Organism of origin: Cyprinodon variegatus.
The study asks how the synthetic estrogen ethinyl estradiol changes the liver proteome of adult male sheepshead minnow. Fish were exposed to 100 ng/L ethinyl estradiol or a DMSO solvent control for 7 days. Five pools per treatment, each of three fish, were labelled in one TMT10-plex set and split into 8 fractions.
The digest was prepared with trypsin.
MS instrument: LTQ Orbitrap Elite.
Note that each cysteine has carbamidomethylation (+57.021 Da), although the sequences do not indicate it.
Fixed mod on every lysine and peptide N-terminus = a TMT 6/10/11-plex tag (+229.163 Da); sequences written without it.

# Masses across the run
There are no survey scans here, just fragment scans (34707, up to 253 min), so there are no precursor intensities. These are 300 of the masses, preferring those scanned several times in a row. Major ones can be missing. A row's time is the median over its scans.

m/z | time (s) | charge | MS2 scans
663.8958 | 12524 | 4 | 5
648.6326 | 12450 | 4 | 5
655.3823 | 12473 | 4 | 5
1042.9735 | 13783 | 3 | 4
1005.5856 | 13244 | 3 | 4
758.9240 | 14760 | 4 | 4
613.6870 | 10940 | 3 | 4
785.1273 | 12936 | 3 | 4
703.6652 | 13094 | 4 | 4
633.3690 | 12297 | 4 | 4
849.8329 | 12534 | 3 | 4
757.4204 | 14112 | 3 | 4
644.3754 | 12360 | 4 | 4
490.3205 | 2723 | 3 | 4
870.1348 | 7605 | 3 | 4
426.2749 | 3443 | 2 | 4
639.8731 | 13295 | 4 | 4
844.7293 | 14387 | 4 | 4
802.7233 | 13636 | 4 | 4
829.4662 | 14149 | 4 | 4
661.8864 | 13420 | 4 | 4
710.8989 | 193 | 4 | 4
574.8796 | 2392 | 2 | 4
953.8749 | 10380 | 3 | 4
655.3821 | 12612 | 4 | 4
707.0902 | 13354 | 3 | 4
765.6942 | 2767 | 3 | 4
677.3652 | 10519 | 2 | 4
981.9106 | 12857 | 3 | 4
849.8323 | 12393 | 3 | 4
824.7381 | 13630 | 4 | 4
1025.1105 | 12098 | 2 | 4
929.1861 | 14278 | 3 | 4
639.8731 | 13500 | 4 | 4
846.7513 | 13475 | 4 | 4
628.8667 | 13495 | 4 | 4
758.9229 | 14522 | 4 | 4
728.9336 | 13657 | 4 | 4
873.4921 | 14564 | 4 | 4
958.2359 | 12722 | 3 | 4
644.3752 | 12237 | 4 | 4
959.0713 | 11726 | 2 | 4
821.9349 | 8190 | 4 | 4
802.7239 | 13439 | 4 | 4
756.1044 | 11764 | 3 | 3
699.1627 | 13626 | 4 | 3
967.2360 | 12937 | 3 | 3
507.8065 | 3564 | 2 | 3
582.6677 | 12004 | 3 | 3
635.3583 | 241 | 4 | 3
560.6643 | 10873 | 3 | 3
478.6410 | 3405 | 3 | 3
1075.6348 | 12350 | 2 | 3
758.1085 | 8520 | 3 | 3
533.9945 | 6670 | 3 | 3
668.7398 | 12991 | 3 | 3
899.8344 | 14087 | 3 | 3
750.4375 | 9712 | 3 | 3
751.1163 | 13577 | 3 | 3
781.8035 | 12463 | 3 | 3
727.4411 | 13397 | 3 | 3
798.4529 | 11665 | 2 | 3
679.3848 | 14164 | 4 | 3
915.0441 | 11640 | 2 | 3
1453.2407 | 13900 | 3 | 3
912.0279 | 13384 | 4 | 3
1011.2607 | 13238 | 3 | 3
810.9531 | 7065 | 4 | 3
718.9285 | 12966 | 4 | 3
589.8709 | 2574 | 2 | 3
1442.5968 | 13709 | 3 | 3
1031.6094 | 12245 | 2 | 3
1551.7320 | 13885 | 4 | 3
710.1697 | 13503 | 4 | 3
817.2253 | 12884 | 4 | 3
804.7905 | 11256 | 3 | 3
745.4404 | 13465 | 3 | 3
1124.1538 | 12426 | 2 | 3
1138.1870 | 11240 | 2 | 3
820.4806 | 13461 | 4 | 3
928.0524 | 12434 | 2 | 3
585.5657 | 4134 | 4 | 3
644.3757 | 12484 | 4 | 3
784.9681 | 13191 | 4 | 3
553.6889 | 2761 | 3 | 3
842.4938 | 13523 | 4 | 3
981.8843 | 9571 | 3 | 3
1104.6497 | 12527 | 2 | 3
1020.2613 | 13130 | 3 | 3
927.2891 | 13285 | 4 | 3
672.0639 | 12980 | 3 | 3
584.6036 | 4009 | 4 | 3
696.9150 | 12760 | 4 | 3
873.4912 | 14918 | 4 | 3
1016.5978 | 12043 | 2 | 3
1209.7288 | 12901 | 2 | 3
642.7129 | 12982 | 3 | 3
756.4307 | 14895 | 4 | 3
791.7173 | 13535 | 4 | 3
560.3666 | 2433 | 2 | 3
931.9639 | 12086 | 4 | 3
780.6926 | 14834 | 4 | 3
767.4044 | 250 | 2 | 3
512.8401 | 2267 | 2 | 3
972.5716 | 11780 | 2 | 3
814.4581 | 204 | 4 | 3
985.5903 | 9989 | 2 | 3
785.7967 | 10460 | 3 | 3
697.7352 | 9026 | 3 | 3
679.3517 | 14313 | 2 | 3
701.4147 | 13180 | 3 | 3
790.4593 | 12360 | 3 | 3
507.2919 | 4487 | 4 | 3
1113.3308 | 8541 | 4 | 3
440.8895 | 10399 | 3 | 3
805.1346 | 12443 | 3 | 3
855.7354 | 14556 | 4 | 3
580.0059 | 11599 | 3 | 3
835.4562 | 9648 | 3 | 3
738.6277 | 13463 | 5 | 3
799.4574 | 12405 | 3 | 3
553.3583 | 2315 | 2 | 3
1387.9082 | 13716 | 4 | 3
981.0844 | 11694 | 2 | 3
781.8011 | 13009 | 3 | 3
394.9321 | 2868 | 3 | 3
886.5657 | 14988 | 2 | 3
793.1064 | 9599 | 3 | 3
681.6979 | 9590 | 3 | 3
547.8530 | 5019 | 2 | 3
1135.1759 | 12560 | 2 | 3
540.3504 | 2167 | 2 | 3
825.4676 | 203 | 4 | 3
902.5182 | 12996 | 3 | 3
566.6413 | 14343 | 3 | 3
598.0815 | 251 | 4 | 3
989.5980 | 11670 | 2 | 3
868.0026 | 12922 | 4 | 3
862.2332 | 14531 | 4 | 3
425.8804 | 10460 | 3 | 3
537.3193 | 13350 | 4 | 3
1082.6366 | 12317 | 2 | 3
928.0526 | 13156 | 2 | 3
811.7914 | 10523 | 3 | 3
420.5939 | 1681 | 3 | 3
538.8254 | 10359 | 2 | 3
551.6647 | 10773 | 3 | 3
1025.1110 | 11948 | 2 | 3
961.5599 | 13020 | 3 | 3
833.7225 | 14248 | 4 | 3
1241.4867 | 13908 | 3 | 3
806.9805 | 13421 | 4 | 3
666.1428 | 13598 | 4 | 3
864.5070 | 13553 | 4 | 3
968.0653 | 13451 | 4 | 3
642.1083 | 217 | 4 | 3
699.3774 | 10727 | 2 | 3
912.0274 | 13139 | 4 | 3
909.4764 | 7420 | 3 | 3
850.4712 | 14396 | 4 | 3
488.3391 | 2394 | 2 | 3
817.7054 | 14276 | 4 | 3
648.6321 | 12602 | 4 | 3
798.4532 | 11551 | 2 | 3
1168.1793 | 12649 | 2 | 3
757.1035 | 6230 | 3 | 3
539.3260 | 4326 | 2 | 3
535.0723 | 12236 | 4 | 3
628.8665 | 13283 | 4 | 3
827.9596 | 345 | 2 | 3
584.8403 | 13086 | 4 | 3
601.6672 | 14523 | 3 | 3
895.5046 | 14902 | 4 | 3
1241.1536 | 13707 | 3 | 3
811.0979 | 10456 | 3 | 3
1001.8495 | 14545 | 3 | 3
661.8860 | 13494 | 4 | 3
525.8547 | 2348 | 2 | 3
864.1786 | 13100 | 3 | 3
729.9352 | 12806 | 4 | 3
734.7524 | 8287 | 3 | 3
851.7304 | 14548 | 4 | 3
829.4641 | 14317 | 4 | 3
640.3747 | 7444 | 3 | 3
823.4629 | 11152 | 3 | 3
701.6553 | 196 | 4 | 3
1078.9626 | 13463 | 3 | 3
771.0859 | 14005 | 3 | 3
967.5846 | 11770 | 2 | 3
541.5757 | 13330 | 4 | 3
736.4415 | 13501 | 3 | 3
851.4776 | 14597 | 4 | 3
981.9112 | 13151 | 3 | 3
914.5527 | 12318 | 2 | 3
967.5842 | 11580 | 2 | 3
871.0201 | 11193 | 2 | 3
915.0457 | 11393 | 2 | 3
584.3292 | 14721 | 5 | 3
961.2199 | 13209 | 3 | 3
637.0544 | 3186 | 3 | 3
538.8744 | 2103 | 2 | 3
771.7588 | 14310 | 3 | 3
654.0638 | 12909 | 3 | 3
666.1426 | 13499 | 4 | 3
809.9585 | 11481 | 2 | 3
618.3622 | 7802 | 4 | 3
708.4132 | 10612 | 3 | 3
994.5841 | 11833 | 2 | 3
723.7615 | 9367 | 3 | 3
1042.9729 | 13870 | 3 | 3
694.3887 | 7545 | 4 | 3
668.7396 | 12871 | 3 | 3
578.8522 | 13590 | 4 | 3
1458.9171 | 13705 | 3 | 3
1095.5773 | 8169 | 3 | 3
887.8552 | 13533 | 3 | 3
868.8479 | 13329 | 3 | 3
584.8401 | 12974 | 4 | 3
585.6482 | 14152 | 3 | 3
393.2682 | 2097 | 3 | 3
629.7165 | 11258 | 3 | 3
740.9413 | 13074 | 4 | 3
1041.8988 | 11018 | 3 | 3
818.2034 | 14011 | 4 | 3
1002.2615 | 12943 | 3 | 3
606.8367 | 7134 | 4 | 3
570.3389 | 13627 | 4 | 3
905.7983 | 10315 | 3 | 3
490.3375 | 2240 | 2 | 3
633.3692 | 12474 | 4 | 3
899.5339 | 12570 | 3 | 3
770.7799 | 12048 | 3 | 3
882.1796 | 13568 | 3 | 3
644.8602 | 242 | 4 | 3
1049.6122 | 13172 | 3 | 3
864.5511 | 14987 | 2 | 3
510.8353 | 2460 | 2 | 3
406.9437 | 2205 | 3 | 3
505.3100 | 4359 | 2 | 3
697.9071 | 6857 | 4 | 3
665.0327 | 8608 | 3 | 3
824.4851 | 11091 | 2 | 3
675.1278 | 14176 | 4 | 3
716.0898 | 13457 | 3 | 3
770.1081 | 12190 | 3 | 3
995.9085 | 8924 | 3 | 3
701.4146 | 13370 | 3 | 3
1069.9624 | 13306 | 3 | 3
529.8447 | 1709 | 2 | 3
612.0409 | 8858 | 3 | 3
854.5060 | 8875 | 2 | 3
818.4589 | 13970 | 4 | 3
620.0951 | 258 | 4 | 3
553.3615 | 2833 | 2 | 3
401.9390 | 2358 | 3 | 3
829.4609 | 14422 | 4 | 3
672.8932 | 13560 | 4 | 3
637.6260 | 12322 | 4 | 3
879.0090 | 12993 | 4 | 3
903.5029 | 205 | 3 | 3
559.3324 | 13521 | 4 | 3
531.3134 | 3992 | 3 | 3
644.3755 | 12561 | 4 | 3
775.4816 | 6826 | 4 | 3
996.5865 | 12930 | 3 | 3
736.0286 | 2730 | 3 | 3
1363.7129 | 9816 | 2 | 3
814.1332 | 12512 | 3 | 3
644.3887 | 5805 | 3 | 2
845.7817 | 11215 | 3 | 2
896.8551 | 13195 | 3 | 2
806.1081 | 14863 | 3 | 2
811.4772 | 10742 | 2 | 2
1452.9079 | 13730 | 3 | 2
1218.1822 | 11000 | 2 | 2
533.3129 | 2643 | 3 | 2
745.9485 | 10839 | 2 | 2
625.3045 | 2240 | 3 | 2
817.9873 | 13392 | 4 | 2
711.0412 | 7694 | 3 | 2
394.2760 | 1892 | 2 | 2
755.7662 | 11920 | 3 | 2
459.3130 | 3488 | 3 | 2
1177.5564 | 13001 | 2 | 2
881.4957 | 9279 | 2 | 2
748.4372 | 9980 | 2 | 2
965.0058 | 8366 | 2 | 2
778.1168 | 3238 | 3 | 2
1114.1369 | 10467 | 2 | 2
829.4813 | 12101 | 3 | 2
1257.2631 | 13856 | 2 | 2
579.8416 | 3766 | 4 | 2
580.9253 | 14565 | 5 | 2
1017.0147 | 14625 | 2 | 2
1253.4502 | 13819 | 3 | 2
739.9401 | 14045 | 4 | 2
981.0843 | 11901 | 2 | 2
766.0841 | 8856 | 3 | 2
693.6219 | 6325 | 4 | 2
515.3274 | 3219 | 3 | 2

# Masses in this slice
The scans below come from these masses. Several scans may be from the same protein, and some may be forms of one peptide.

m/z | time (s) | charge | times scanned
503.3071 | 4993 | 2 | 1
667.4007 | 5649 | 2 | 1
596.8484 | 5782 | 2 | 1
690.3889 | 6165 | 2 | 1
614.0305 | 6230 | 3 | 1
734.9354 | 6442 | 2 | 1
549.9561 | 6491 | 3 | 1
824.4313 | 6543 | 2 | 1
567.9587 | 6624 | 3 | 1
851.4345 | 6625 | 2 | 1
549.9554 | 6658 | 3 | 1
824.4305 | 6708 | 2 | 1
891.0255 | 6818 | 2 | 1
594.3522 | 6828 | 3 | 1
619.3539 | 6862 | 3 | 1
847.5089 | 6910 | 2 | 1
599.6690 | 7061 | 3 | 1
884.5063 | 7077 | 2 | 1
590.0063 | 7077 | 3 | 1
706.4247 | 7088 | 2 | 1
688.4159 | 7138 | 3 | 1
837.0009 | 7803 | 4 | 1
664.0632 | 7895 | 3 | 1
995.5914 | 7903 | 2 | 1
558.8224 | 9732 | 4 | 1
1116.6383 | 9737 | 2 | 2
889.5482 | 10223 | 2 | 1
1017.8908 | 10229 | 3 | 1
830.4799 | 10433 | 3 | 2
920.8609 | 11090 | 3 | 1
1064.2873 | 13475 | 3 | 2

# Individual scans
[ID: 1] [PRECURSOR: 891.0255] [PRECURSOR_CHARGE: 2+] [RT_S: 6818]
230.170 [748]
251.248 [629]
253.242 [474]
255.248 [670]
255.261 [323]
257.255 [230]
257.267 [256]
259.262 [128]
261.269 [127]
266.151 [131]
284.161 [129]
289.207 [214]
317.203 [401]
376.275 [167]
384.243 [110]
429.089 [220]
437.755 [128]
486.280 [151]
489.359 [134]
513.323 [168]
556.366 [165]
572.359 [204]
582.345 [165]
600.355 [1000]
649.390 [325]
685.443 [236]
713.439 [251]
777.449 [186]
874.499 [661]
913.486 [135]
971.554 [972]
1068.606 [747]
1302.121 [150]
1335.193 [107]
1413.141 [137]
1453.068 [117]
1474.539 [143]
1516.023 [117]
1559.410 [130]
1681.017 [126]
Suggested sequence: SPVSIPPPQCLK (confident)
Ion assignments:
- 376.275: y1
- 489.359: y2
- 649.390: y3
- 777.449: y4
- 874.499: y5
- 971.554: y6
- 486.280: y6^2
- 1068.606: y7
- 317.203: b1
- 513.323: b3
- 600.355: b4
- 713.439: b5
- 582.345: b4-18
- 289.207: a1
- 572.359: a4
- 685.443: a5
- 266.151: PVS-18 internal
- 284.161: PVS internal
- 230.170: intact tag

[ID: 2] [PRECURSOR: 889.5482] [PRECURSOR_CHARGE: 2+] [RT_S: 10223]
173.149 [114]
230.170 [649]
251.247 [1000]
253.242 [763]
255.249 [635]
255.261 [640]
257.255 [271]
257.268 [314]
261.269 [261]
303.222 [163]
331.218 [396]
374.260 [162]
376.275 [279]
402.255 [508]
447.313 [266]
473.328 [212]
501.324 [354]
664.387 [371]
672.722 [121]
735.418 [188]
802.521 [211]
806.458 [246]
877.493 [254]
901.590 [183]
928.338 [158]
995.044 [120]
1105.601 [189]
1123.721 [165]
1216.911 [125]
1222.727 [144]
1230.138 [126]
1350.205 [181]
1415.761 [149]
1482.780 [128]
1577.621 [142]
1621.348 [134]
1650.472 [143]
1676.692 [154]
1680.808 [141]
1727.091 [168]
Suggested sequence: TAVYAAAVELLAK (confident)
Ion assignments:
- 376.275: y1
- 447.313: y2
- 802.521: y5
- 901.590: y6
- 331.218: b1
- 402.255: b2
- 501.324: b3
- 664.387: b4
- 735.418: b5
- 806.458: b6
- 877.493: b7
- 1105.601: b9
- 303.222: a1
- 374.260: a2
- 473.328: a3
- 230.170: intact tag

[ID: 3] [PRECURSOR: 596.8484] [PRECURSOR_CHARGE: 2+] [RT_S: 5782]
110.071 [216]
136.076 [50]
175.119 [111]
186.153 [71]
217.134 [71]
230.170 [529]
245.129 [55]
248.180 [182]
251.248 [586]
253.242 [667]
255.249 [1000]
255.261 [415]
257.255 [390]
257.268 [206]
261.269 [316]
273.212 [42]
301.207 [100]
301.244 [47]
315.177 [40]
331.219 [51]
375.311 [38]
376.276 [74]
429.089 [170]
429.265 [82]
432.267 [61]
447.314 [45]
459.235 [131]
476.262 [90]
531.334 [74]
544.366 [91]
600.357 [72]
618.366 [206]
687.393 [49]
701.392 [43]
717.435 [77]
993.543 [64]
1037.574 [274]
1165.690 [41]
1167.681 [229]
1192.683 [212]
Suggested sequence: TTVSVPFGR (probable)
Ion assignments:
- 175.119: y1
- 476.262: y4
- 331.219: b1
- 432.267: b2
- 531.334: b3
- 618.366: b4
- 717.435: b5
- 459.235: y4-17
- 600.357: b4-18
- 1192.683: precursor
- 230.170: intact tag

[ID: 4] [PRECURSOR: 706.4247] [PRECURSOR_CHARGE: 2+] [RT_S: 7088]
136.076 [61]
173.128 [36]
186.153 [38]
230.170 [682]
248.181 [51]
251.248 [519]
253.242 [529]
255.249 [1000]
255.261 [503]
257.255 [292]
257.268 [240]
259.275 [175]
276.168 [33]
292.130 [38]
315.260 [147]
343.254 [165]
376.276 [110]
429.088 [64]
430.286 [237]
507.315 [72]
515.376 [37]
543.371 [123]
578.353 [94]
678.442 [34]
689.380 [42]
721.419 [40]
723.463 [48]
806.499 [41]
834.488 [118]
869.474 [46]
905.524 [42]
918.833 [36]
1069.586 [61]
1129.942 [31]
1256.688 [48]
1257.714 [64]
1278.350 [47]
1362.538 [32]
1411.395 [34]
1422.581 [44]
Suggested sequence: ISIYQAMK (possible); or LSIYQAMK (possible)
Ion assignments (best match):
- 376.276: y1
- 507.315: y2
- 578.353: y3
- 869.474: y5
- 1069.586: y7
- 343.254: b1
- 430.286: b2
- 543.371: b3
- 834.488: b5
- 905.524: b6
- 689.380: y4-17
- 315.260: a1
- 515.376: a3
- 806.499: a5
- 136.076: immonium Y
- 230.170: intact tag

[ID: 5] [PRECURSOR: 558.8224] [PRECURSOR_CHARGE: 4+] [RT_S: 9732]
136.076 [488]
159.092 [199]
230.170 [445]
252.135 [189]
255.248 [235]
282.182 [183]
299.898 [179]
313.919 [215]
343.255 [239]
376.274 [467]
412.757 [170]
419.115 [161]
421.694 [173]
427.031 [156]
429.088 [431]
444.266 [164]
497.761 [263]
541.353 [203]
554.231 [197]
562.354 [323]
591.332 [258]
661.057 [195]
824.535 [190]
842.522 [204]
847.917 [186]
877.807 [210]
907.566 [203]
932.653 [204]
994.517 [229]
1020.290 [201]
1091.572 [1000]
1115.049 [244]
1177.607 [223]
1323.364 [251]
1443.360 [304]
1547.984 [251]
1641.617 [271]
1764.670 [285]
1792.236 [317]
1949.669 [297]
Suggested sequence: LPTVTTIVSPPGYDWK (probable)
Ion assignments:
- 376.274: y1
- 562.354: y2
- 994.517: y6
- 497.761: y6^2
- 1091.572: y7
- 343.255: b1
- 541.353: b3
- 842.522: b6
- 252.135: PPG internal
- 136.076: immonium Y
- 159.092: immonium W
- 230.170: intact tag

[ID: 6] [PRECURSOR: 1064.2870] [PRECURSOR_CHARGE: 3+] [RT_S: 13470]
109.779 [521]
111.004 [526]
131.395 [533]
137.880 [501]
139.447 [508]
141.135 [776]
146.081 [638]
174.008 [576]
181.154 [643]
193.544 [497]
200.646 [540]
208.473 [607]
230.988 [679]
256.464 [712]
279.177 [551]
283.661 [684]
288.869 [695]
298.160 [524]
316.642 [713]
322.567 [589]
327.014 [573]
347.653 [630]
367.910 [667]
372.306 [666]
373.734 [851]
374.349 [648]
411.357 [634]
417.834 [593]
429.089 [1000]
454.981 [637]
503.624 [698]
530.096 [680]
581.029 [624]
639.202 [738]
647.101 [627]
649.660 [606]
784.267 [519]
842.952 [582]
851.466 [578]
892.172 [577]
Suggested sequence: HQAQIDHYLALVNNQIKDVVGK (possible); or VRAAWRPYVAYLVGVLGILLARYADR (unlikely)
Ion assignments (best match):
- 373.734: y5^2
- 283.661: b3^2

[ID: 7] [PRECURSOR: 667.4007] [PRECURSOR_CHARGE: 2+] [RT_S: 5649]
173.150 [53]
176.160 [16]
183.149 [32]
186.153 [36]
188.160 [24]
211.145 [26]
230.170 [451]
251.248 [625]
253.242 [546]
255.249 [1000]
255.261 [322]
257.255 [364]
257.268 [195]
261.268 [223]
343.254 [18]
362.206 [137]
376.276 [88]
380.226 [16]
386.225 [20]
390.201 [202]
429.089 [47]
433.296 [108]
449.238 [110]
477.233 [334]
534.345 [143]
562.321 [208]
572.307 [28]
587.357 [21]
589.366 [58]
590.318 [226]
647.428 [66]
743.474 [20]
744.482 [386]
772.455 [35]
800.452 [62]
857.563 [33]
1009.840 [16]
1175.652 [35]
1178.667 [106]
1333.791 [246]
Suggested sequence: CSLPLTGK (confident)
Ion assignments:
- 376.276: y1
- 433.296: y2
- 534.345: y3
- 647.428: y4
- 744.482: y5
- 857.563: y6
- 390.201: b1
- 477.233: b2
- 590.318: b3
- 800.452: b5
- 572.307: b3-18
- 362.206: a1
- 449.238: a2
- 562.321: a3
- 772.455: a5
- 1333.791: precursor
- 230.170: intact tag

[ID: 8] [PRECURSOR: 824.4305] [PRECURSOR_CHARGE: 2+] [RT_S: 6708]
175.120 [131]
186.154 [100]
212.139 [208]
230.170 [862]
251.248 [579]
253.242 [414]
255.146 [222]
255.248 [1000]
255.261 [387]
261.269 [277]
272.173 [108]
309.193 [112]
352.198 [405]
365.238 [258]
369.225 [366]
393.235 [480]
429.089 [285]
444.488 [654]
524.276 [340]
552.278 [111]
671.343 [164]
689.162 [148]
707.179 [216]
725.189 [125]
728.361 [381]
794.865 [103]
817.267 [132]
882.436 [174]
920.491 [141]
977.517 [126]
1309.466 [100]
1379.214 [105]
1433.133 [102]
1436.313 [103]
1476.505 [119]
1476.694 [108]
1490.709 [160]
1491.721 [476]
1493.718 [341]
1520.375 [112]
Suggested sequence: YMFGPGPSNVPPR (confident)
Ion assignments:
- 175.120: y1
- 272.173: y2
- 369.225: y3
- 920.491: y9
- 977.517: y10
- 393.235: b1
- 524.276: b2
- 671.343: b3
- 728.361: b4
- 882.436: b6
- 255.146: y2-17
- 352.198: y3-17
- 365.238: a1
- 552.278: PGPSNV internal
- 230.170: intact tag

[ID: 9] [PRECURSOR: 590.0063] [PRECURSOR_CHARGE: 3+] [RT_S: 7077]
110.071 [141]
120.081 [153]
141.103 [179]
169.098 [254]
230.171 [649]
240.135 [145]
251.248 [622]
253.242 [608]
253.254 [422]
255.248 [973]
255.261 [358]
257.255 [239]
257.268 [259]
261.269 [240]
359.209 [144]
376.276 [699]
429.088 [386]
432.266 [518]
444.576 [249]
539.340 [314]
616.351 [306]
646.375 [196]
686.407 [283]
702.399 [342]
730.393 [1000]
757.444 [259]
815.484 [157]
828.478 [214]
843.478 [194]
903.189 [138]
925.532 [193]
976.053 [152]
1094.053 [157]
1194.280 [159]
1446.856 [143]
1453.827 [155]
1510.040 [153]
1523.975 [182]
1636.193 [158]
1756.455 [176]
Suggested sequence: TTPSNLPAAFYK (confident)
Ion assignments:
- 376.276: y1
- 539.340: y2
- 686.407: y3
- 757.444: y4
- 828.478: y5
- 925.532: y6
- 432.266: b2
- 616.351: b4
- 730.393: b5
- 843.478: b6
- 702.399: a5
- 815.484: a6
- 240.135: PAA internal
- 120.081: immonium F
- 230.171: intact tag

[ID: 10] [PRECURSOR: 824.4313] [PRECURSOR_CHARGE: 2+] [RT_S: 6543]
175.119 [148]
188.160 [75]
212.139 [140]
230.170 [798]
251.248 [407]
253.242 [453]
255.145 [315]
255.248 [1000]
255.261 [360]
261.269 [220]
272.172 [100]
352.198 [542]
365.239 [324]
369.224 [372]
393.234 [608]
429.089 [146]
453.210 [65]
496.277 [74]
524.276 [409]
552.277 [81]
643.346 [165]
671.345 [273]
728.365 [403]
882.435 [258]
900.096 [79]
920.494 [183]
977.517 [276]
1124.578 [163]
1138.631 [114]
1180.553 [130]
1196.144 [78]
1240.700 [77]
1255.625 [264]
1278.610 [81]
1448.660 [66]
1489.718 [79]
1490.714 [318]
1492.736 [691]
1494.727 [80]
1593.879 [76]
Same precursor as scan 8, but 3 min earlier. Recurring here: that scan's b3, b4, b6, y1, y2, y3, y9 and y10.
Suggested sequence: YMFGPGPSNVPPR (confident)
Ion assignments:
- 175.119: y1
- 272.172: y2
- 369.224: y3
- 920.494: y9
- 977.517: y10
- 1124.578: y11
- 1255.625: y12
- 393.234: b1
- 524.276: b2
- 671.345: b3
- 728.365: b4
- 882.435: b6
- 255.145: y2-17
- 352.198: y3-17
- 365.239: a1
- 496.277: a2
- 643.346: a3
- 453.210: PGPSN internal
- 552.277: PGPSNV internal
- 230.170: intact tag

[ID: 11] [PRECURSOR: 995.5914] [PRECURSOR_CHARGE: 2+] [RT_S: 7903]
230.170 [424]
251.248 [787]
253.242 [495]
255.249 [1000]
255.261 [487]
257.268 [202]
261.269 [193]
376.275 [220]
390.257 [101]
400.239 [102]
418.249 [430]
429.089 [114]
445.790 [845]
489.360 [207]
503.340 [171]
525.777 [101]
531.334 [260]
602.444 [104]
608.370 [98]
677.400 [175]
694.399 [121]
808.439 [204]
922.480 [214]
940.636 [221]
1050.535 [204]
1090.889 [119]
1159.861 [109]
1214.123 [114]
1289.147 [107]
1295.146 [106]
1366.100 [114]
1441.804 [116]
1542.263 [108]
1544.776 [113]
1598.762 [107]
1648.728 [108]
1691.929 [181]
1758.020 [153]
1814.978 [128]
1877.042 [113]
Suggested sequence: STLYNNQPIQLLK (confident)
Ion assignments:
- 376.275: y1
- 489.360: y2
- 602.444: y3
- 940.636: y6
- 418.249: b2
- 531.334: b3
- 694.399: b4
- 808.439: b5
- 922.480: b6
- 1050.535: b7
- 400.239: b2-18
- 390.257: a2
- 503.340: a3
- 230.170: intact tag

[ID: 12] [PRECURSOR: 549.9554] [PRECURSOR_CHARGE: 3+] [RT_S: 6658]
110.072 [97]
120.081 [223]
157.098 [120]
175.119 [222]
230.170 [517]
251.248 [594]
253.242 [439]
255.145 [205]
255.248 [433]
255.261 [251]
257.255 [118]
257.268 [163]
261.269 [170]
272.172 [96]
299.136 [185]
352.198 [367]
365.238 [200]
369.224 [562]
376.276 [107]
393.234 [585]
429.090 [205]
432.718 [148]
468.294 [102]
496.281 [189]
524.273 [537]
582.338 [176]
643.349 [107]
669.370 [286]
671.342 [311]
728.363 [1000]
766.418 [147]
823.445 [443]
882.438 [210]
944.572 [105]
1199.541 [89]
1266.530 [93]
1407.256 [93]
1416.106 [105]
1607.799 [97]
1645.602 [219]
Same neutral mass as scan 8, at another charge. Recurring here: scan 8's b1, b2, b3, b4, b6, y1, y2 and y3.
Suggested sequence: YMFGPGPSNVPPR (confident)
Ion assignments:
- 175.119: y1
- 272.172: y2
- 369.224: y3
- 468.294: y4
- 582.338: y5
- 669.370: y6
- 766.418: y7
- 823.445: y8
- 393.234: b1
- 524.273: b2
- 671.342: b3
- 728.363: b4
- 882.438: b6
- 255.145: y2-17
- 352.198: y3-17
- 365.238: a1
- 496.281: a2
- 643.349: a3
- 299.136: PSN internal
- 120.081: immonium F
- 230.170: intact tag

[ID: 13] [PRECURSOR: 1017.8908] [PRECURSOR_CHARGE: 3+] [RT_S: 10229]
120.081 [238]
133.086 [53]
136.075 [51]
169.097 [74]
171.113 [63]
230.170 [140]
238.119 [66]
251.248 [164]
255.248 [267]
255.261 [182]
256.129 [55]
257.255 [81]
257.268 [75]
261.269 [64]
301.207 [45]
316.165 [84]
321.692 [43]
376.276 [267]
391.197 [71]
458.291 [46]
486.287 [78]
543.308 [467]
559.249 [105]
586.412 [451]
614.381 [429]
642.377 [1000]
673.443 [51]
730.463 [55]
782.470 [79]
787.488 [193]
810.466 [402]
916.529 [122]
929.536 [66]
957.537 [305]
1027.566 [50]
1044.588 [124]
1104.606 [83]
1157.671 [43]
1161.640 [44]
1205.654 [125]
Suggested sequence: AGGAGVPAFFTPTGYGTLIQEGGSPIK (confident)
Ion assignments:
- 376.276: y1
- 586.412: y3
- 673.443: y4
- 730.463: y5
- 787.488: y6
- 916.529: y7
- 1044.588: y8
- 1157.671: y9
- 301.207: b1
- 486.287: b4
- 543.308: b5
- 642.377: b6
- 810.466: b8
- 957.537: b9
- 1104.606: b10
- 1205.654: b11
- 1027.566: y8-17
- 458.291: a4
- 614.381: a6
- 782.470: a8
- 929.536: a9
- 169.097: PA internal
- 238.119: PTG-18 internal
- 256.129: PTG internal
- 316.165: PAF internal
- 120.081: immonium F
- 136.075: immonium Y
- 230.170: intact tag

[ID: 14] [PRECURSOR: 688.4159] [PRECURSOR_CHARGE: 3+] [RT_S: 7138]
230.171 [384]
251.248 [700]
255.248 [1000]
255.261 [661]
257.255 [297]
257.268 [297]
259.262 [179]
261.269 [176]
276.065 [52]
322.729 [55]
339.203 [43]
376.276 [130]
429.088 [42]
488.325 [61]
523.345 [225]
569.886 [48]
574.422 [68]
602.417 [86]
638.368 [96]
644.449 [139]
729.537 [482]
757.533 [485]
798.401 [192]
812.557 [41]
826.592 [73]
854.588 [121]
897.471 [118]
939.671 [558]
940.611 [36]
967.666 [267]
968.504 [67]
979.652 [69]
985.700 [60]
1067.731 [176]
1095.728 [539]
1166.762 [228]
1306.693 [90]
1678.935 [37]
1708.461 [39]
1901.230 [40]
Suggested sequence: GKLPIQAVCDFK (confident)
Ion assignments:
- 376.276: y1
- 523.345: y2
- 638.368: y3
- 798.401: y4
- 897.471: y5
- 968.504: y6
- 1306.693: y9
- 644.449: b2
- 322.729: b2^2
- 757.533: b3
- 854.588: b4
- 967.666: b5
- 1095.728: b6
- 1166.762: b7
- 729.537: a3
- 826.592: a4
- 939.671: a5
- 1067.731: a6
- 339.203: PIQ internal
- 230.171: intact tag

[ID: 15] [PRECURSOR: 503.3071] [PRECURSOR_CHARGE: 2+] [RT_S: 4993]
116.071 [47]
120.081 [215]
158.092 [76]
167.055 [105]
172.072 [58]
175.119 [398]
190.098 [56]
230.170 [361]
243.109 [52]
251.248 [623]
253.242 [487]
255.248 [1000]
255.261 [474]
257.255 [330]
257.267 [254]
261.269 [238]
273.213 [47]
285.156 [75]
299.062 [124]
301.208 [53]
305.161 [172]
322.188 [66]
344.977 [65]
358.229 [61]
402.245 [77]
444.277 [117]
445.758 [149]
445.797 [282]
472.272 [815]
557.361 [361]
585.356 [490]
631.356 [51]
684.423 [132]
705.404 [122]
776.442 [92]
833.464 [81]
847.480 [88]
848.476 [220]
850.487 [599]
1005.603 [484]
Suggested sequence: AGNIVFR (confident)
Ion assignments:
- 175.119: y1
- 322.188: y2
- 705.404: y6
- 301.208: b1
- 358.229: b2
- 472.272: b3
- 585.356: b4
- 684.423: b5
- 158.092: y1-17
- 305.161: y2-17
- 631.356: y5-17
- 273.213: a1
- 444.277: a3
- 557.361: a4
- 1005.603: precursor
- 285.156: GNI internal
- 120.081: immonium F
- 230.170: intact tag

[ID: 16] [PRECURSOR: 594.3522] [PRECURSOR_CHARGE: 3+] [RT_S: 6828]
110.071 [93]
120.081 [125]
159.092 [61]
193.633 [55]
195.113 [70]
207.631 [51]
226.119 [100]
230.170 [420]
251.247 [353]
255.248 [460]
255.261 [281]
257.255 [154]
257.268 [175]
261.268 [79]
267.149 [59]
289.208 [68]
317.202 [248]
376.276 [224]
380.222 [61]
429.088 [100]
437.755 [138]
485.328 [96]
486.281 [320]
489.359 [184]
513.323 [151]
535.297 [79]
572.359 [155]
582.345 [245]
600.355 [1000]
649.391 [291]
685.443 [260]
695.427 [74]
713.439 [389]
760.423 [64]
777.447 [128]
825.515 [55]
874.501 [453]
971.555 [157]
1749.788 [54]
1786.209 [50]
The same neutral mass as scan 1, in a different charge state and at about the same time. The peaks in common include that scan's b5, y1, y2, y3, y4, y5, y6 and y6^2.
Suggested sequence: SPVSIPPPQCLK (confident)
Ion assignments:
- 376.276: y1
- 489.359: y2
- 649.391: y3
- 777.447: y4
- 874.501: y5
- 437.755: y5^2
- 971.555: y6
- 486.281: y6^2
- 317.202: b1
- 513.323: b3
- 600.355: b4
- 713.439: b5
- 760.423: y4-17
- 582.345: b4-18
- 695.427: b5-18
- 289.208: a1
- 485.328: a3
- 572.359: a4
- 685.443: a5
- 195.113: PP internal
- 226.119: PQ internal
- 230.170: intact tag

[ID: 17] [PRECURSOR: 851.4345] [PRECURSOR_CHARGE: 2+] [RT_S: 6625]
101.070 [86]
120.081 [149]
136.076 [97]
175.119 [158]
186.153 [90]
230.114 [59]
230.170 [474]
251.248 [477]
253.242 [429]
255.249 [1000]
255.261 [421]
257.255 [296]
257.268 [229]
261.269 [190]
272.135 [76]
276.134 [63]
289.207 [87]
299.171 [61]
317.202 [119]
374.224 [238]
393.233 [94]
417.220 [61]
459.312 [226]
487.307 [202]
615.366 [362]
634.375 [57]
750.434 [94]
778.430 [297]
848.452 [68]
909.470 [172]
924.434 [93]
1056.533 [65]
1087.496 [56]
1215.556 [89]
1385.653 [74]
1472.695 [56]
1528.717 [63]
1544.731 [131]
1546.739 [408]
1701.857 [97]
Suggested sequence: SGIQYMFQTQNR (confident)
Ion assignments:
- 175.119: y1
- 417.220: y3
- 924.434: y7
- 1087.496: y8
- 1215.556: y9
- 1385.653: y11
- 317.202: b1
- 374.224: b2
- 487.307: b3
- 615.366: b4
- 778.430: b5
- 909.470: b6
- 1056.533: b7
- 272.135: y2-17
- 289.207: a1
- 459.312: a3
- 750.434: a5
- 1701.857: precursor
- 299.171: GIQ internal
- 101.070: immonium Q
- 120.081: immonium F
- 136.076: immonium Y
- 230.170: intact tag

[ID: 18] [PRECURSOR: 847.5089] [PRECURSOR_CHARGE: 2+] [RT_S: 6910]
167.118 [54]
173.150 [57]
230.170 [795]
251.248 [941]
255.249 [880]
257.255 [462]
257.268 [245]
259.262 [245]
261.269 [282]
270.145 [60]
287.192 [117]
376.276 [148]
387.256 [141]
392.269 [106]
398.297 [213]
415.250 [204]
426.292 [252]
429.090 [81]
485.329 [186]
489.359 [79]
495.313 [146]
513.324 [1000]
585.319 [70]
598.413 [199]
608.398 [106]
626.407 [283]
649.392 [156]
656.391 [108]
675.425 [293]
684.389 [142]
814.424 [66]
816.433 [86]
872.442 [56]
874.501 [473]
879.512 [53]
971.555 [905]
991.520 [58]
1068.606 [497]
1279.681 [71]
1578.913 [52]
Against scan 16, the neutral mass is about 87.03 Da lighter. Recurring here: scan 16's y1, y2, y3, y5 and y6. Moved by the same mass: that scan's b3 to 426.292 (b2 here), b4 to 513.324 (b3 here), b5 to 626.407 (b4 here).
Suggested sequence: PVSIPPPQCLK (confident)
Ion assignments:
- 376.276: y1
- 489.359: y2
- 649.392: y3
- 874.501: y5
- 971.555: y6
- 1068.606: y7
- 426.292: b2
- 513.324: b3
- 626.407: b4
- 495.313: b3-18
- 608.398: b4-18
- 398.297: a2
- 485.329: a3
- 598.413: a4
- 230.170: intact tag

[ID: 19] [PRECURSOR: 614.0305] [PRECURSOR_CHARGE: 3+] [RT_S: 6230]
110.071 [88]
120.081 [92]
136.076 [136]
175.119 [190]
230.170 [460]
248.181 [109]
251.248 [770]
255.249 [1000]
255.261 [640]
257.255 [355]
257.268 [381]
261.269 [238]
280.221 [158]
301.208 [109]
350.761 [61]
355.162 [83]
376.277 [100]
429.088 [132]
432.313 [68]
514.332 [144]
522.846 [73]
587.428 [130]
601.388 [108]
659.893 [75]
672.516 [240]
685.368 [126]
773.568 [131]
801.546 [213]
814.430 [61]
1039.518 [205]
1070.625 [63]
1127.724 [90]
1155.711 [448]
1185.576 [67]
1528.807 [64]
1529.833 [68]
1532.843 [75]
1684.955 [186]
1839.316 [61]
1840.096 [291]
Suggested sequence: KLTPEQYFVTR (confident)
Ion assignments:
- 175.119: y1
- 685.368: y5
- 1039.518: y8
- 587.428: b1
- 350.761: b2^2
- 514.332: b5^2
- 1155.711: b6
- 659.893: b7^2
- 672.516: a2
- 773.568: a3
- 1127.724: a6
- 355.162: PEQ internal
- 120.081: immonium F
- 136.076: immonium Y
- 230.170: intact tag

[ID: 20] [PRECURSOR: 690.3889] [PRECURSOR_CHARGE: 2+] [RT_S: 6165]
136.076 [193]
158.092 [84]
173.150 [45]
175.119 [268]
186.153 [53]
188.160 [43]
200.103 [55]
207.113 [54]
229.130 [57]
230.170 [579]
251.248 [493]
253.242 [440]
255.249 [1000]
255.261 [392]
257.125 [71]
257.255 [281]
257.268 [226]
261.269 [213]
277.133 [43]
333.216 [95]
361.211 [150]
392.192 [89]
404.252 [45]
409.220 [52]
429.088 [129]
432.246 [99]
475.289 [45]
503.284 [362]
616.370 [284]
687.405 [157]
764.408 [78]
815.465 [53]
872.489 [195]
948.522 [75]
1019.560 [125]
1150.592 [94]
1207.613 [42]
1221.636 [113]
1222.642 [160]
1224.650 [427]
Suggested sequence: MAAIAQGVYAR (confident)
Ion assignments:
- 175.119: y1
- 409.220: y3
- 764.408: y7
- 948.522: y9
- 1019.560: y10
- 361.211: b1
- 432.246: b2
- 503.284: b3
- 616.370: b4
- 687.405: b5
- 815.465: b6
- 872.489: b7
- 158.092: y1-17
- 229.130: y2-17
- 392.192: y3-17
- 333.216: a1
- 404.252: a2
- 475.289: a3
- 257.125: AQG internal
- 136.076: immonium Y
- 230.170: intact tag

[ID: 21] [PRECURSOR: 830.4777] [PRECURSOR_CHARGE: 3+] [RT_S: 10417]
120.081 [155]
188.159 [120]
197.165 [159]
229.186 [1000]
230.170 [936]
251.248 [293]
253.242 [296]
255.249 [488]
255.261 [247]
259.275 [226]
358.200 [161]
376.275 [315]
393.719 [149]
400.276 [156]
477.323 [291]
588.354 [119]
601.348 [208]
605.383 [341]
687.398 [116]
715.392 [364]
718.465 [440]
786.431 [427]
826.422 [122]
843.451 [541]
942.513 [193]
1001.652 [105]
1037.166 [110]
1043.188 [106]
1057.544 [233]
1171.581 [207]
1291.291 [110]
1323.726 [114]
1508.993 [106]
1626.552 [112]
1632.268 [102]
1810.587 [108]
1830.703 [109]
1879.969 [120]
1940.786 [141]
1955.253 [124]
Suggested sequence: AVSNNAGVDNFGLGLLLQTK (confident)
Ion assignments:
- 376.275: y1
- 477.323: y2
- 605.383: y3
- 718.465: y4
- 1001.652: y7
- 400.276: b2
- 601.348: b4
- 715.392: b5
- 786.431: b6
- 843.451: b7
- 942.513: b8
- 1057.544: b9
- 1171.581: b10
- 588.354: y3-17
- 826.422: b7-17
- 687.398: a5
- 120.081: immonium F
- 230.170: intact tag

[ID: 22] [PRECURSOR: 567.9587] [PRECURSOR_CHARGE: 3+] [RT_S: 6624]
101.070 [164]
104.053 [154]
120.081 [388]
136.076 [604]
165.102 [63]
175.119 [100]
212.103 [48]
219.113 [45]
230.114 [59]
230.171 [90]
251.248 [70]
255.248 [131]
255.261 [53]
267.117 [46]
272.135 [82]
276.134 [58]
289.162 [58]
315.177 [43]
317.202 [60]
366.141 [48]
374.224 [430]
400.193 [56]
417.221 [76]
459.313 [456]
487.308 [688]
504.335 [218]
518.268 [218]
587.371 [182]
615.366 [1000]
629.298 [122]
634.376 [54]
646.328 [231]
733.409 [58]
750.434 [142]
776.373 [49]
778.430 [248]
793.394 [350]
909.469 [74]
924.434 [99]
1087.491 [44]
Same neutral mass as scan 17, in a different charge state and at about the same time. The peaks in common include scan 17's b3, b4, b5, b6, y1, y3, y7 and y8.
Suggested sequence: SGIQYMFQTQNR (confident)
Ion assignments:
- 175.119: y1
- 289.162: y2
- 417.221: y3
- 518.268: y4
- 646.328: y5
- 793.394: y6
- 924.434: y7
- 1087.491: y8
- 317.202: b1
- 374.224: b2
- 487.308: b3
- 615.366: b4
- 778.430: b5
- 909.469: b6
- 272.135: y2-17
- 400.193: y3-17
- 629.298: y5-17
- 776.373: y6-17
- 459.313: a3
- 587.371: a4
- 750.434: a5
- 212.103: QT-18 internal
- 230.114: QT internal
- 276.134: FQ internal
- 101.070: immonium Q
- 104.053: immonium M
- 120.081: immonium F
- 136.076: immonium Y
- 230.171: intact tag

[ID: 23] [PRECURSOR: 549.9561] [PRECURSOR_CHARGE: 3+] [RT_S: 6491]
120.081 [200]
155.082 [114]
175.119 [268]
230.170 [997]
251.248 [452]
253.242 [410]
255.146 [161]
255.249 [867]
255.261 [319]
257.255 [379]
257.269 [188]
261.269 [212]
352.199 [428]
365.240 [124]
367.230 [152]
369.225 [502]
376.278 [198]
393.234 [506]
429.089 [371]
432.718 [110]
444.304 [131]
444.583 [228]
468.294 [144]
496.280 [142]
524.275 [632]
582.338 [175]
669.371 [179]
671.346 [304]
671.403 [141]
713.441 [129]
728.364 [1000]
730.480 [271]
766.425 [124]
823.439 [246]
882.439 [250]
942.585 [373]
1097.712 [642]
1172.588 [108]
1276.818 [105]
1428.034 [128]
The same neutral mass as scan 8, at another charge, but 4 min earlier. Recurring here: that scan's b1, b2, b3, b4, b6, y1 and y3.
Suggested sequence: YMFGPGPSNVPPR (confident)
Ion assignments:
- 175.119: y1
- 369.225: y3
- 468.294: y4
- 582.338: y5
- 669.371: y6
- 766.425: y7
- 823.439: y8
- 393.234: b1
- 524.275: b2
- 671.346: b3
- 728.364: b4
- 882.439: b6
- 255.146: y2-17
- 352.199: y3-17
- 365.240: a1
- 496.280: a2
- 155.082: GP internal
- 120.081: immonium F
- 230.170: intact tag

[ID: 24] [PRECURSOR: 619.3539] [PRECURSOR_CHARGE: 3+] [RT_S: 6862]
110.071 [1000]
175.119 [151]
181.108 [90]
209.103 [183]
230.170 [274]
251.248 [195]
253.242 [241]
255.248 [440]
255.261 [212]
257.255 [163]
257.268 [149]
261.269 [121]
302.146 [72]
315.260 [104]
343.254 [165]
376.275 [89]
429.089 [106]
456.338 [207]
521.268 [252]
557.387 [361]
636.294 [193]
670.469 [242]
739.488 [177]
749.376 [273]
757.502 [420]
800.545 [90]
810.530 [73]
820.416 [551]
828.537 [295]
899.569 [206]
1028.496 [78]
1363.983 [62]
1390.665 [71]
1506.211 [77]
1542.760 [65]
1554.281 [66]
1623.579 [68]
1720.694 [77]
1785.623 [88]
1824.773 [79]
Suggested sequence: LLTLSAAHALDTTGSR (confident)
Ion assignments:
- 175.119: y1
- 521.268: y5
- 636.294: y6
- 749.376: y7
- 820.416: y8
- 343.254: b1
- 456.338: b2
- 557.387: b3
- 670.469: b4
- 757.502: b5
- 828.537: b6
- 899.569: b7
- 302.146: y3-17
- 739.488: b5-18
- 810.530: b6-18
- 315.260: a1
- 800.545: a6
- 181.108: AH-28 internal
- 209.103: AH internal
- 110.071: immonium H
- 230.170: intact tag

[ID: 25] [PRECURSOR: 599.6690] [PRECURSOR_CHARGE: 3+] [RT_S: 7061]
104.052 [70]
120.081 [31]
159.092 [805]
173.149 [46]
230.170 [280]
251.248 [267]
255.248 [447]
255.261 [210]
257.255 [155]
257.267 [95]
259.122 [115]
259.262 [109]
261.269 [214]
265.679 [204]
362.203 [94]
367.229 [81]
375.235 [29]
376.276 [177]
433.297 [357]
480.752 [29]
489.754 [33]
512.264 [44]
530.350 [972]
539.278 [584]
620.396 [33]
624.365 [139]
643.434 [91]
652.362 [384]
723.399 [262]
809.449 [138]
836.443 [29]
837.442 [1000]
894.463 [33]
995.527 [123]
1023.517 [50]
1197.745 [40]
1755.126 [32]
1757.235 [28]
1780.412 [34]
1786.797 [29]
Suggested sequence: HGDLANWMIPGK (confident)
Ion assignments:
- 376.276: y1
- 433.297: y2
- 530.350: y3
- 265.679: y3^2
- 643.434: y4
- 367.229: b1
- 539.278: b3
- 652.362: b4
- 723.399: b5
- 362.203: b5^2
- 837.442: b6
- 1023.517: b7
- 512.264: b7^2
- 624.365: a4
- 809.449: a6
- 995.527: a7
- 104.052: immonium M
- 159.092: immonium W
- 230.170: intact tag

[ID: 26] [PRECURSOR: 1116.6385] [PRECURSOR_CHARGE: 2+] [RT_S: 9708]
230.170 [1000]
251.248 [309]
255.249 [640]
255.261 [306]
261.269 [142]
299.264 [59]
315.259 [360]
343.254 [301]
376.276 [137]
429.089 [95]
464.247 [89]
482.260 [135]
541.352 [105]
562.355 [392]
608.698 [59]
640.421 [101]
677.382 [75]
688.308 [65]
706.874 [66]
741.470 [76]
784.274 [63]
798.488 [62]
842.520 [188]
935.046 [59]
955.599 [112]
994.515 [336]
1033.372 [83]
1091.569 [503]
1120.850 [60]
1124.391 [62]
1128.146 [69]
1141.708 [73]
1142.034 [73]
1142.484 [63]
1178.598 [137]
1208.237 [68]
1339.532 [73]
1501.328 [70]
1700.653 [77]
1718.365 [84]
Same neutral mass as scan 5, in a different charge state and at about the same time. Recurring here: that scan's b1, b3, b6, y1, y2, y6 and y7.
Suggested sequence: LPTVTTIVSPPGYDWK (confident)
Ion assignments:
- 376.276: y1
- 562.355: y2
- 677.382: y3
- 994.515: y6
- 1091.569: y7
- 1178.598: y8
- 343.254: b1
- 541.352: b3
- 640.421: b4
- 741.470: b5
- 842.520: b6
- 955.599: b7
- 1141.708: b9
- 315.259: a1
- 230.170: intact tag

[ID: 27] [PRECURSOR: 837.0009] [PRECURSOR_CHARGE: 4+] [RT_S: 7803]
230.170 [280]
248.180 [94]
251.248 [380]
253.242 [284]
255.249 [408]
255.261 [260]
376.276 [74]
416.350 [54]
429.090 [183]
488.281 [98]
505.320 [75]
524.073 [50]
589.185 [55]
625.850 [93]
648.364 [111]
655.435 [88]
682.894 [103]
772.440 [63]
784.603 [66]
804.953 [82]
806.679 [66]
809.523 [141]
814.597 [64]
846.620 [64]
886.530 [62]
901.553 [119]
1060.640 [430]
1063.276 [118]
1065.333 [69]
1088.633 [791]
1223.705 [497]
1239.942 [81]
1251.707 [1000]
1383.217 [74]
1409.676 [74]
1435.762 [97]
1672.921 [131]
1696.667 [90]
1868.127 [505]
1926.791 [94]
Suggested sequence: DKDTGLYILPLSKPQSPTVVEK (probable)
Ion assignments:
- 376.276: y1
- 505.320: y2
- 901.553: y6
- 1868.127: y13
- 488.281: b5^2
- 1088.633: b6
- 1251.707: b7
- 682.894: b8^2
- 1060.640: a6
- 1223.705: a7
- 655.435: PLSK internal
- 230.170: intact tag

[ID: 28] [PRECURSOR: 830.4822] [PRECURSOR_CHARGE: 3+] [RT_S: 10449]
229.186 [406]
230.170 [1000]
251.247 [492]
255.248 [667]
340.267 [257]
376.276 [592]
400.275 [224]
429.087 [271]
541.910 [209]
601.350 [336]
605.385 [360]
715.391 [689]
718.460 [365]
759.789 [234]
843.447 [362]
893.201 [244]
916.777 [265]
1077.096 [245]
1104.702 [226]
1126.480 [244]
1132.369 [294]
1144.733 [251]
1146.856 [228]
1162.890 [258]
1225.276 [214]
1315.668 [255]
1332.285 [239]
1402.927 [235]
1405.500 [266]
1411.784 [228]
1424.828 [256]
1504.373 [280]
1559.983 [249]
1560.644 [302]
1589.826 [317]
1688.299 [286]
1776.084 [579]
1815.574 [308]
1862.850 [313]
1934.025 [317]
The same precursor as scan 21. Shared peaks include scan 21's b2, b4, b5, b7, y1, y3 and y4.
Suggested sequence: AVSNNAGVDNFGLGLLLQTK (likely)
Ion assignments:
- 376.276: y1
- 605.385: y3
- 718.460: y4
- 400.275: b2
- 601.350: b4
- 715.391: b5
- 843.447: b7
- 230.170: intact tag

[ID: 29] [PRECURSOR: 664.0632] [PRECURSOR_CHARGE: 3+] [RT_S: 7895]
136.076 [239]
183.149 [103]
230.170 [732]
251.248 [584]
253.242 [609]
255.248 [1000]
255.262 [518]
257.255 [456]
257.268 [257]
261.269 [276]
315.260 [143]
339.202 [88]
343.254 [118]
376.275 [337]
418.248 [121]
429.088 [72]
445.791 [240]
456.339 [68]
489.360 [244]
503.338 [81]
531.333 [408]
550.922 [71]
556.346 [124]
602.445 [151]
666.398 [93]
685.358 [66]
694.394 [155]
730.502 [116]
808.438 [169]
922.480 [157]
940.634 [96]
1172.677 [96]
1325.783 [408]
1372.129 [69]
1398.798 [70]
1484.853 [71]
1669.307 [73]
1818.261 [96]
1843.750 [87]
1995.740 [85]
The same neutral mass as scan 11, at another charge and at about the same time. The peaks in common include that scan's b3, b4, b5, b6, y1, y2, y3 and y6.
Suggested sequence: STLYNNQPIQLLK (confident)
Ion assignments:
- 376.275: y1
- 489.360: y2
- 602.445: y3
- 730.502: y4
- 940.634: y6
- 418.248: b2
- 531.333: b3
- 694.394: b4
- 808.438: b5
- 922.480: b6
- 503.338: a3
- 666.398: a4
- 339.202: QPI internal
- 136.076: immonium Y
- 230.170: intact tag

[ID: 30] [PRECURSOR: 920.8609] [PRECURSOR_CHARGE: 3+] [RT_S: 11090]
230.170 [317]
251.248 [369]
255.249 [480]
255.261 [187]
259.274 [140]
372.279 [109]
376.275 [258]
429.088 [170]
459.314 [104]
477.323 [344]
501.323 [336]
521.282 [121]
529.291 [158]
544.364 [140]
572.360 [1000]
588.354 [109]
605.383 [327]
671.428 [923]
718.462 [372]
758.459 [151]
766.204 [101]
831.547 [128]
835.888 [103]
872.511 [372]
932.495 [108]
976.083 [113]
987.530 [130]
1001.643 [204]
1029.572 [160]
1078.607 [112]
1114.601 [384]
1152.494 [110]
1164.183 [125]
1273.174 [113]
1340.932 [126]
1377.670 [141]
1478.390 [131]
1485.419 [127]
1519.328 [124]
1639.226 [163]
Against scan 21, this peptide measures about 271.15 Da heavier. The peaks in common include that scan's y1, y2, y3, y4 and y7. Moved by the same mass: scan 21's b2 to 671.428 (b5 here), b4 to 872.511 (b7 here), b7 to 1114.601 (b10 here).
Suggested sequence: GLTAVSNNAGVDNFGLGLLLQTK (confident)
Ion assignments:
- 376.275: y1
- 477.323: y2
- 605.383: y3
- 718.462: y4
- 831.547: y5
- 1001.643: y7
- 501.323: b3
- 572.360: b4
- 671.428: b5
- 758.459: b6
- 872.511: b7
- 1114.601: b10
- 459.314: y2-18
- 588.354: y3-17
- 372.279: a2
- 544.364: a4
- 230.170: intact tag

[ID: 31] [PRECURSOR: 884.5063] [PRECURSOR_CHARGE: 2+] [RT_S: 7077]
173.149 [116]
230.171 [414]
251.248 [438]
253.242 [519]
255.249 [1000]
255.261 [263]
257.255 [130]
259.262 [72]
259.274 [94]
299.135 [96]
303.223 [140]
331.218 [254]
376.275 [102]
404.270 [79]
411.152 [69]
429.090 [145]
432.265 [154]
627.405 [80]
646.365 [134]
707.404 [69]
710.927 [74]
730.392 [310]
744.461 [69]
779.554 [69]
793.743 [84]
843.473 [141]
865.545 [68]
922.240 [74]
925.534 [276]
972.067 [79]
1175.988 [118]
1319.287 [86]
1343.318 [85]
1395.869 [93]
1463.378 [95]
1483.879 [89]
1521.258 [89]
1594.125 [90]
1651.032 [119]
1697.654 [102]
The same neutral mass as scan 9, in a different charge state and at about the same time. Shared peaks include scan 9's b2, b5, b6, y1 and y6.
Suggested sequence: TTPSNLPAAFYK (probable)
Ion assignments:
- 376.275: y1
- 925.534: y6
- 331.218: b1
- 432.265: b2
- 730.392: b5
- 843.473: b6
- 303.223: a1
- 404.270: a2
- 299.135: PSN internal
- 230.171: intact tag

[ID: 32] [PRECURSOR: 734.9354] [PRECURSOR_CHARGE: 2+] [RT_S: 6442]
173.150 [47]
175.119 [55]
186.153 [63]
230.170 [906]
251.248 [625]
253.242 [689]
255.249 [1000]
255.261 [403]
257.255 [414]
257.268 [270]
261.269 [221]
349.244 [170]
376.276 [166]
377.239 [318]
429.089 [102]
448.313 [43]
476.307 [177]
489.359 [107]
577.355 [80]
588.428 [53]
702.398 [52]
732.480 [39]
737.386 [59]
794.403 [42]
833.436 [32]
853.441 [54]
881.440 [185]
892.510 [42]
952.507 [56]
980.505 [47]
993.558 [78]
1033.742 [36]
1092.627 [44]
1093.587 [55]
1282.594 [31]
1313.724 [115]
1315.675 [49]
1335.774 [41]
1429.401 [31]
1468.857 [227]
Suggested sequence: FVTCGSVIK (confident)
Ion assignments:
- 376.276: y1
- 489.359: y2
- 588.428: y3
- 732.480: y5
- 892.510: y6
- 993.558: y7
- 1092.627: y8
- 377.239: b1
- 476.307: b2
- 577.355: b3
- 737.386: b4
- 794.403: b5
- 881.440: b6
- 980.505: b7
- 1093.587: b8
- 349.244: a1
- 448.313: a2
- 853.441: a6
- 952.507: a7
- 1468.857: precursor
- 230.170: intact tag

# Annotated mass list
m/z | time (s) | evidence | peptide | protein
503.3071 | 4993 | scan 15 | AGNIVFR | Succinyl-CoA:3-ketoacid-coenzyme A transferase (A0A3Q2CU35)
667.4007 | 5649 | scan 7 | CSLPLTGK | Succinyl-CoA:3-ketoacid-coenzyme A transferase (A0A3Q2CU35)
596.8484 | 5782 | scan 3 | TTVSVPFGR | Plectin b (A0A3Q2CZF4)
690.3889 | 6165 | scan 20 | MAAIAQGVYAR | Acyl-CoA dehydrogenase family member 11 (A0A3Q2DNG6)
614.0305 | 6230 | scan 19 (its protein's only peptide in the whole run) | KLTPEQYFVTR | Peptide-methionine (R)-S-oxide reductase (A0A3Q2DVT7) (rests on one peptide)
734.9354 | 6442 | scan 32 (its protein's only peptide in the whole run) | FVTCGSVIK | Stromal cell-derived factor 2 (A0A3Q2DQ68) (rests on one peptide)
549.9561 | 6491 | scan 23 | YMFGPGPSNVPPR | Alanine--glyoxylate aminotransferase (A0A3Q2GMP5)
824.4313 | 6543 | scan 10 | YMFGPGPSNVPPR | Alanine--glyoxylate aminotransferase (A0A3Q2GMP5)
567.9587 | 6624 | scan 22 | SGIQYMFQTQNR | Alanine--glyoxylate aminotransferase (A0A3Q2GMP5)
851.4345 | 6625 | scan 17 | SGIQYMFQTQNR | Alanine--glyoxylate aminotransferase (A0A3Q2GMP5)
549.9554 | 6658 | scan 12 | YMFGPGPSNVPPR | Alanine--glyoxylate aminotransferase (A0A3Q2GMP5)
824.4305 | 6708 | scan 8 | YMFGPGPSNVPPR | Alanine--glyoxylate aminotransferase (A0A3Q2GMP5)
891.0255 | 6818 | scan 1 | SPVSIPPPQCLK | Alanine--glyoxylate aminotransferase (A0A3Q2GMP5)
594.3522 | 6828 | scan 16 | SPVSIPPPQCLK | Alanine--glyoxylate aminotransferase (A0A3Q2GMP5)
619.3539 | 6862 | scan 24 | LLTLSAAHALDTTGSR | Acyl-CoA dehydrogenase family member 11 (A0A3Q2DNG6)
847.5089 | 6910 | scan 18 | PVSIPPPQCLK | Alanine--glyoxylate aminotransferase (A0A3Q2GMP5)
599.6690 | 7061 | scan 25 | HGDLANWMIPGK | Succinyl-CoA:3-ketoacid-coenzyme A transferase (A0A3Q2CU35)
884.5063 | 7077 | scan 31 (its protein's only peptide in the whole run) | TTPSNLPAAFYK | Ig-like domain-containing protein (A0A3Q2DZR5) (rests on one peptide)
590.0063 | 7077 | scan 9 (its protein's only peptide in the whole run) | TTPSNLPAAFYK | Ig-like domain-containing protein (A0A3Q2DZR5) (rests on one peptide)
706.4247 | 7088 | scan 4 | ISIYQAMK (I or L uncertain) | Plectin b (A0A3Q2CZF4)
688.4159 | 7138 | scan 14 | GKLPIQAVCDFK | Plectin b (A0A3Q2CZF4)
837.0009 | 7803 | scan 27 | DKDTGLYILPLSKPQSPTVVEK | Plectin b (A0A3Q2CZF4)
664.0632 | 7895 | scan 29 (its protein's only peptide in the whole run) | STLYNNQPIQLLK | Bleomycin hydrolase (A0A3Q2FWR5) (rests on one peptide)
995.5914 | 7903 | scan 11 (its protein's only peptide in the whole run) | STLYNNQPIQLLK | Bleomycin hydrolase (A0A3Q2FWR5) (rests on one peptide)
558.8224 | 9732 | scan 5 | LPTVTTIVSPPGYDWK | Alanine--glyoxylate aminotransferase (A0A3Q2GMP5)
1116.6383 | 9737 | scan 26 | LPTVTTIVSPPGYDWK | Alanine--glyoxylate aminotransferase (A0A3Q2GMP5)
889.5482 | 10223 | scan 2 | TAVYAAAVELLAK | Acyl-CoA dehydrogenase family member 11 (A0A3Q2DNG6)
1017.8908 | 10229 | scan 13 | AGGAGVPAFFTPTGYGTLIQEGGSPIK | Succinyl-CoA:3-ketoacid-coenzyme A transferase (A0A3Q2CU35)
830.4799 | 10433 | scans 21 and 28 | AVSNNAGVDNFGLGLLLQTK | Succinyl-CoA:3-ketoacid-coenzyme A transferase (A0A3Q2CU35)
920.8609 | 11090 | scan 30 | GLTAVSNNAGVDNFGLGLLLQTK | Succinyl-CoA:3-ketoacid-coenzyme A transferase (A0A3Q2CU35)
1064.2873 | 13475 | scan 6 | HQAQIDHYLALVNNQIKDVVGK (only a guess) | Reticulon (A0A3Q2CEX2), if the peptide is right

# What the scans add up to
- Scans 1, 5, 8, 10, 12, 16, 17, 18, 22, 23 and 26: 5 peptides of Alanine--glyoxylate aminotransferase (A0A3Q2GMP5). These scans cover residues 2-13, 22-34, 60-71 and 317-332 of its 391 residues.
- Scans 2, 20 and 24: 3 peptides of Acyl-CoA dehydrogenase family member 11 (A0A3Q2DNG6). These scans cover residues 138-150, 313-323 and 679-694 of its 773 residues.
- Scans 3, 4, 14 and 27: 4 peptides of Plectin b (A0A3Q2CZF4). These scans cover residues 2085-2096, 4181-4189, 4642-4649 and 4806-4827 of its 5802 residues.
- Scans 7, 13, 15, 21, 25 and 30: 6 peptides of Succinyl-CoA:3-ketoacid-coenzyme A transferase (A0A3Q2CU35). These scans cover residues 93-115, 156-182, 227-233, 416-427 and 465-472 of its 527 residues. Scan 28 may belong here too.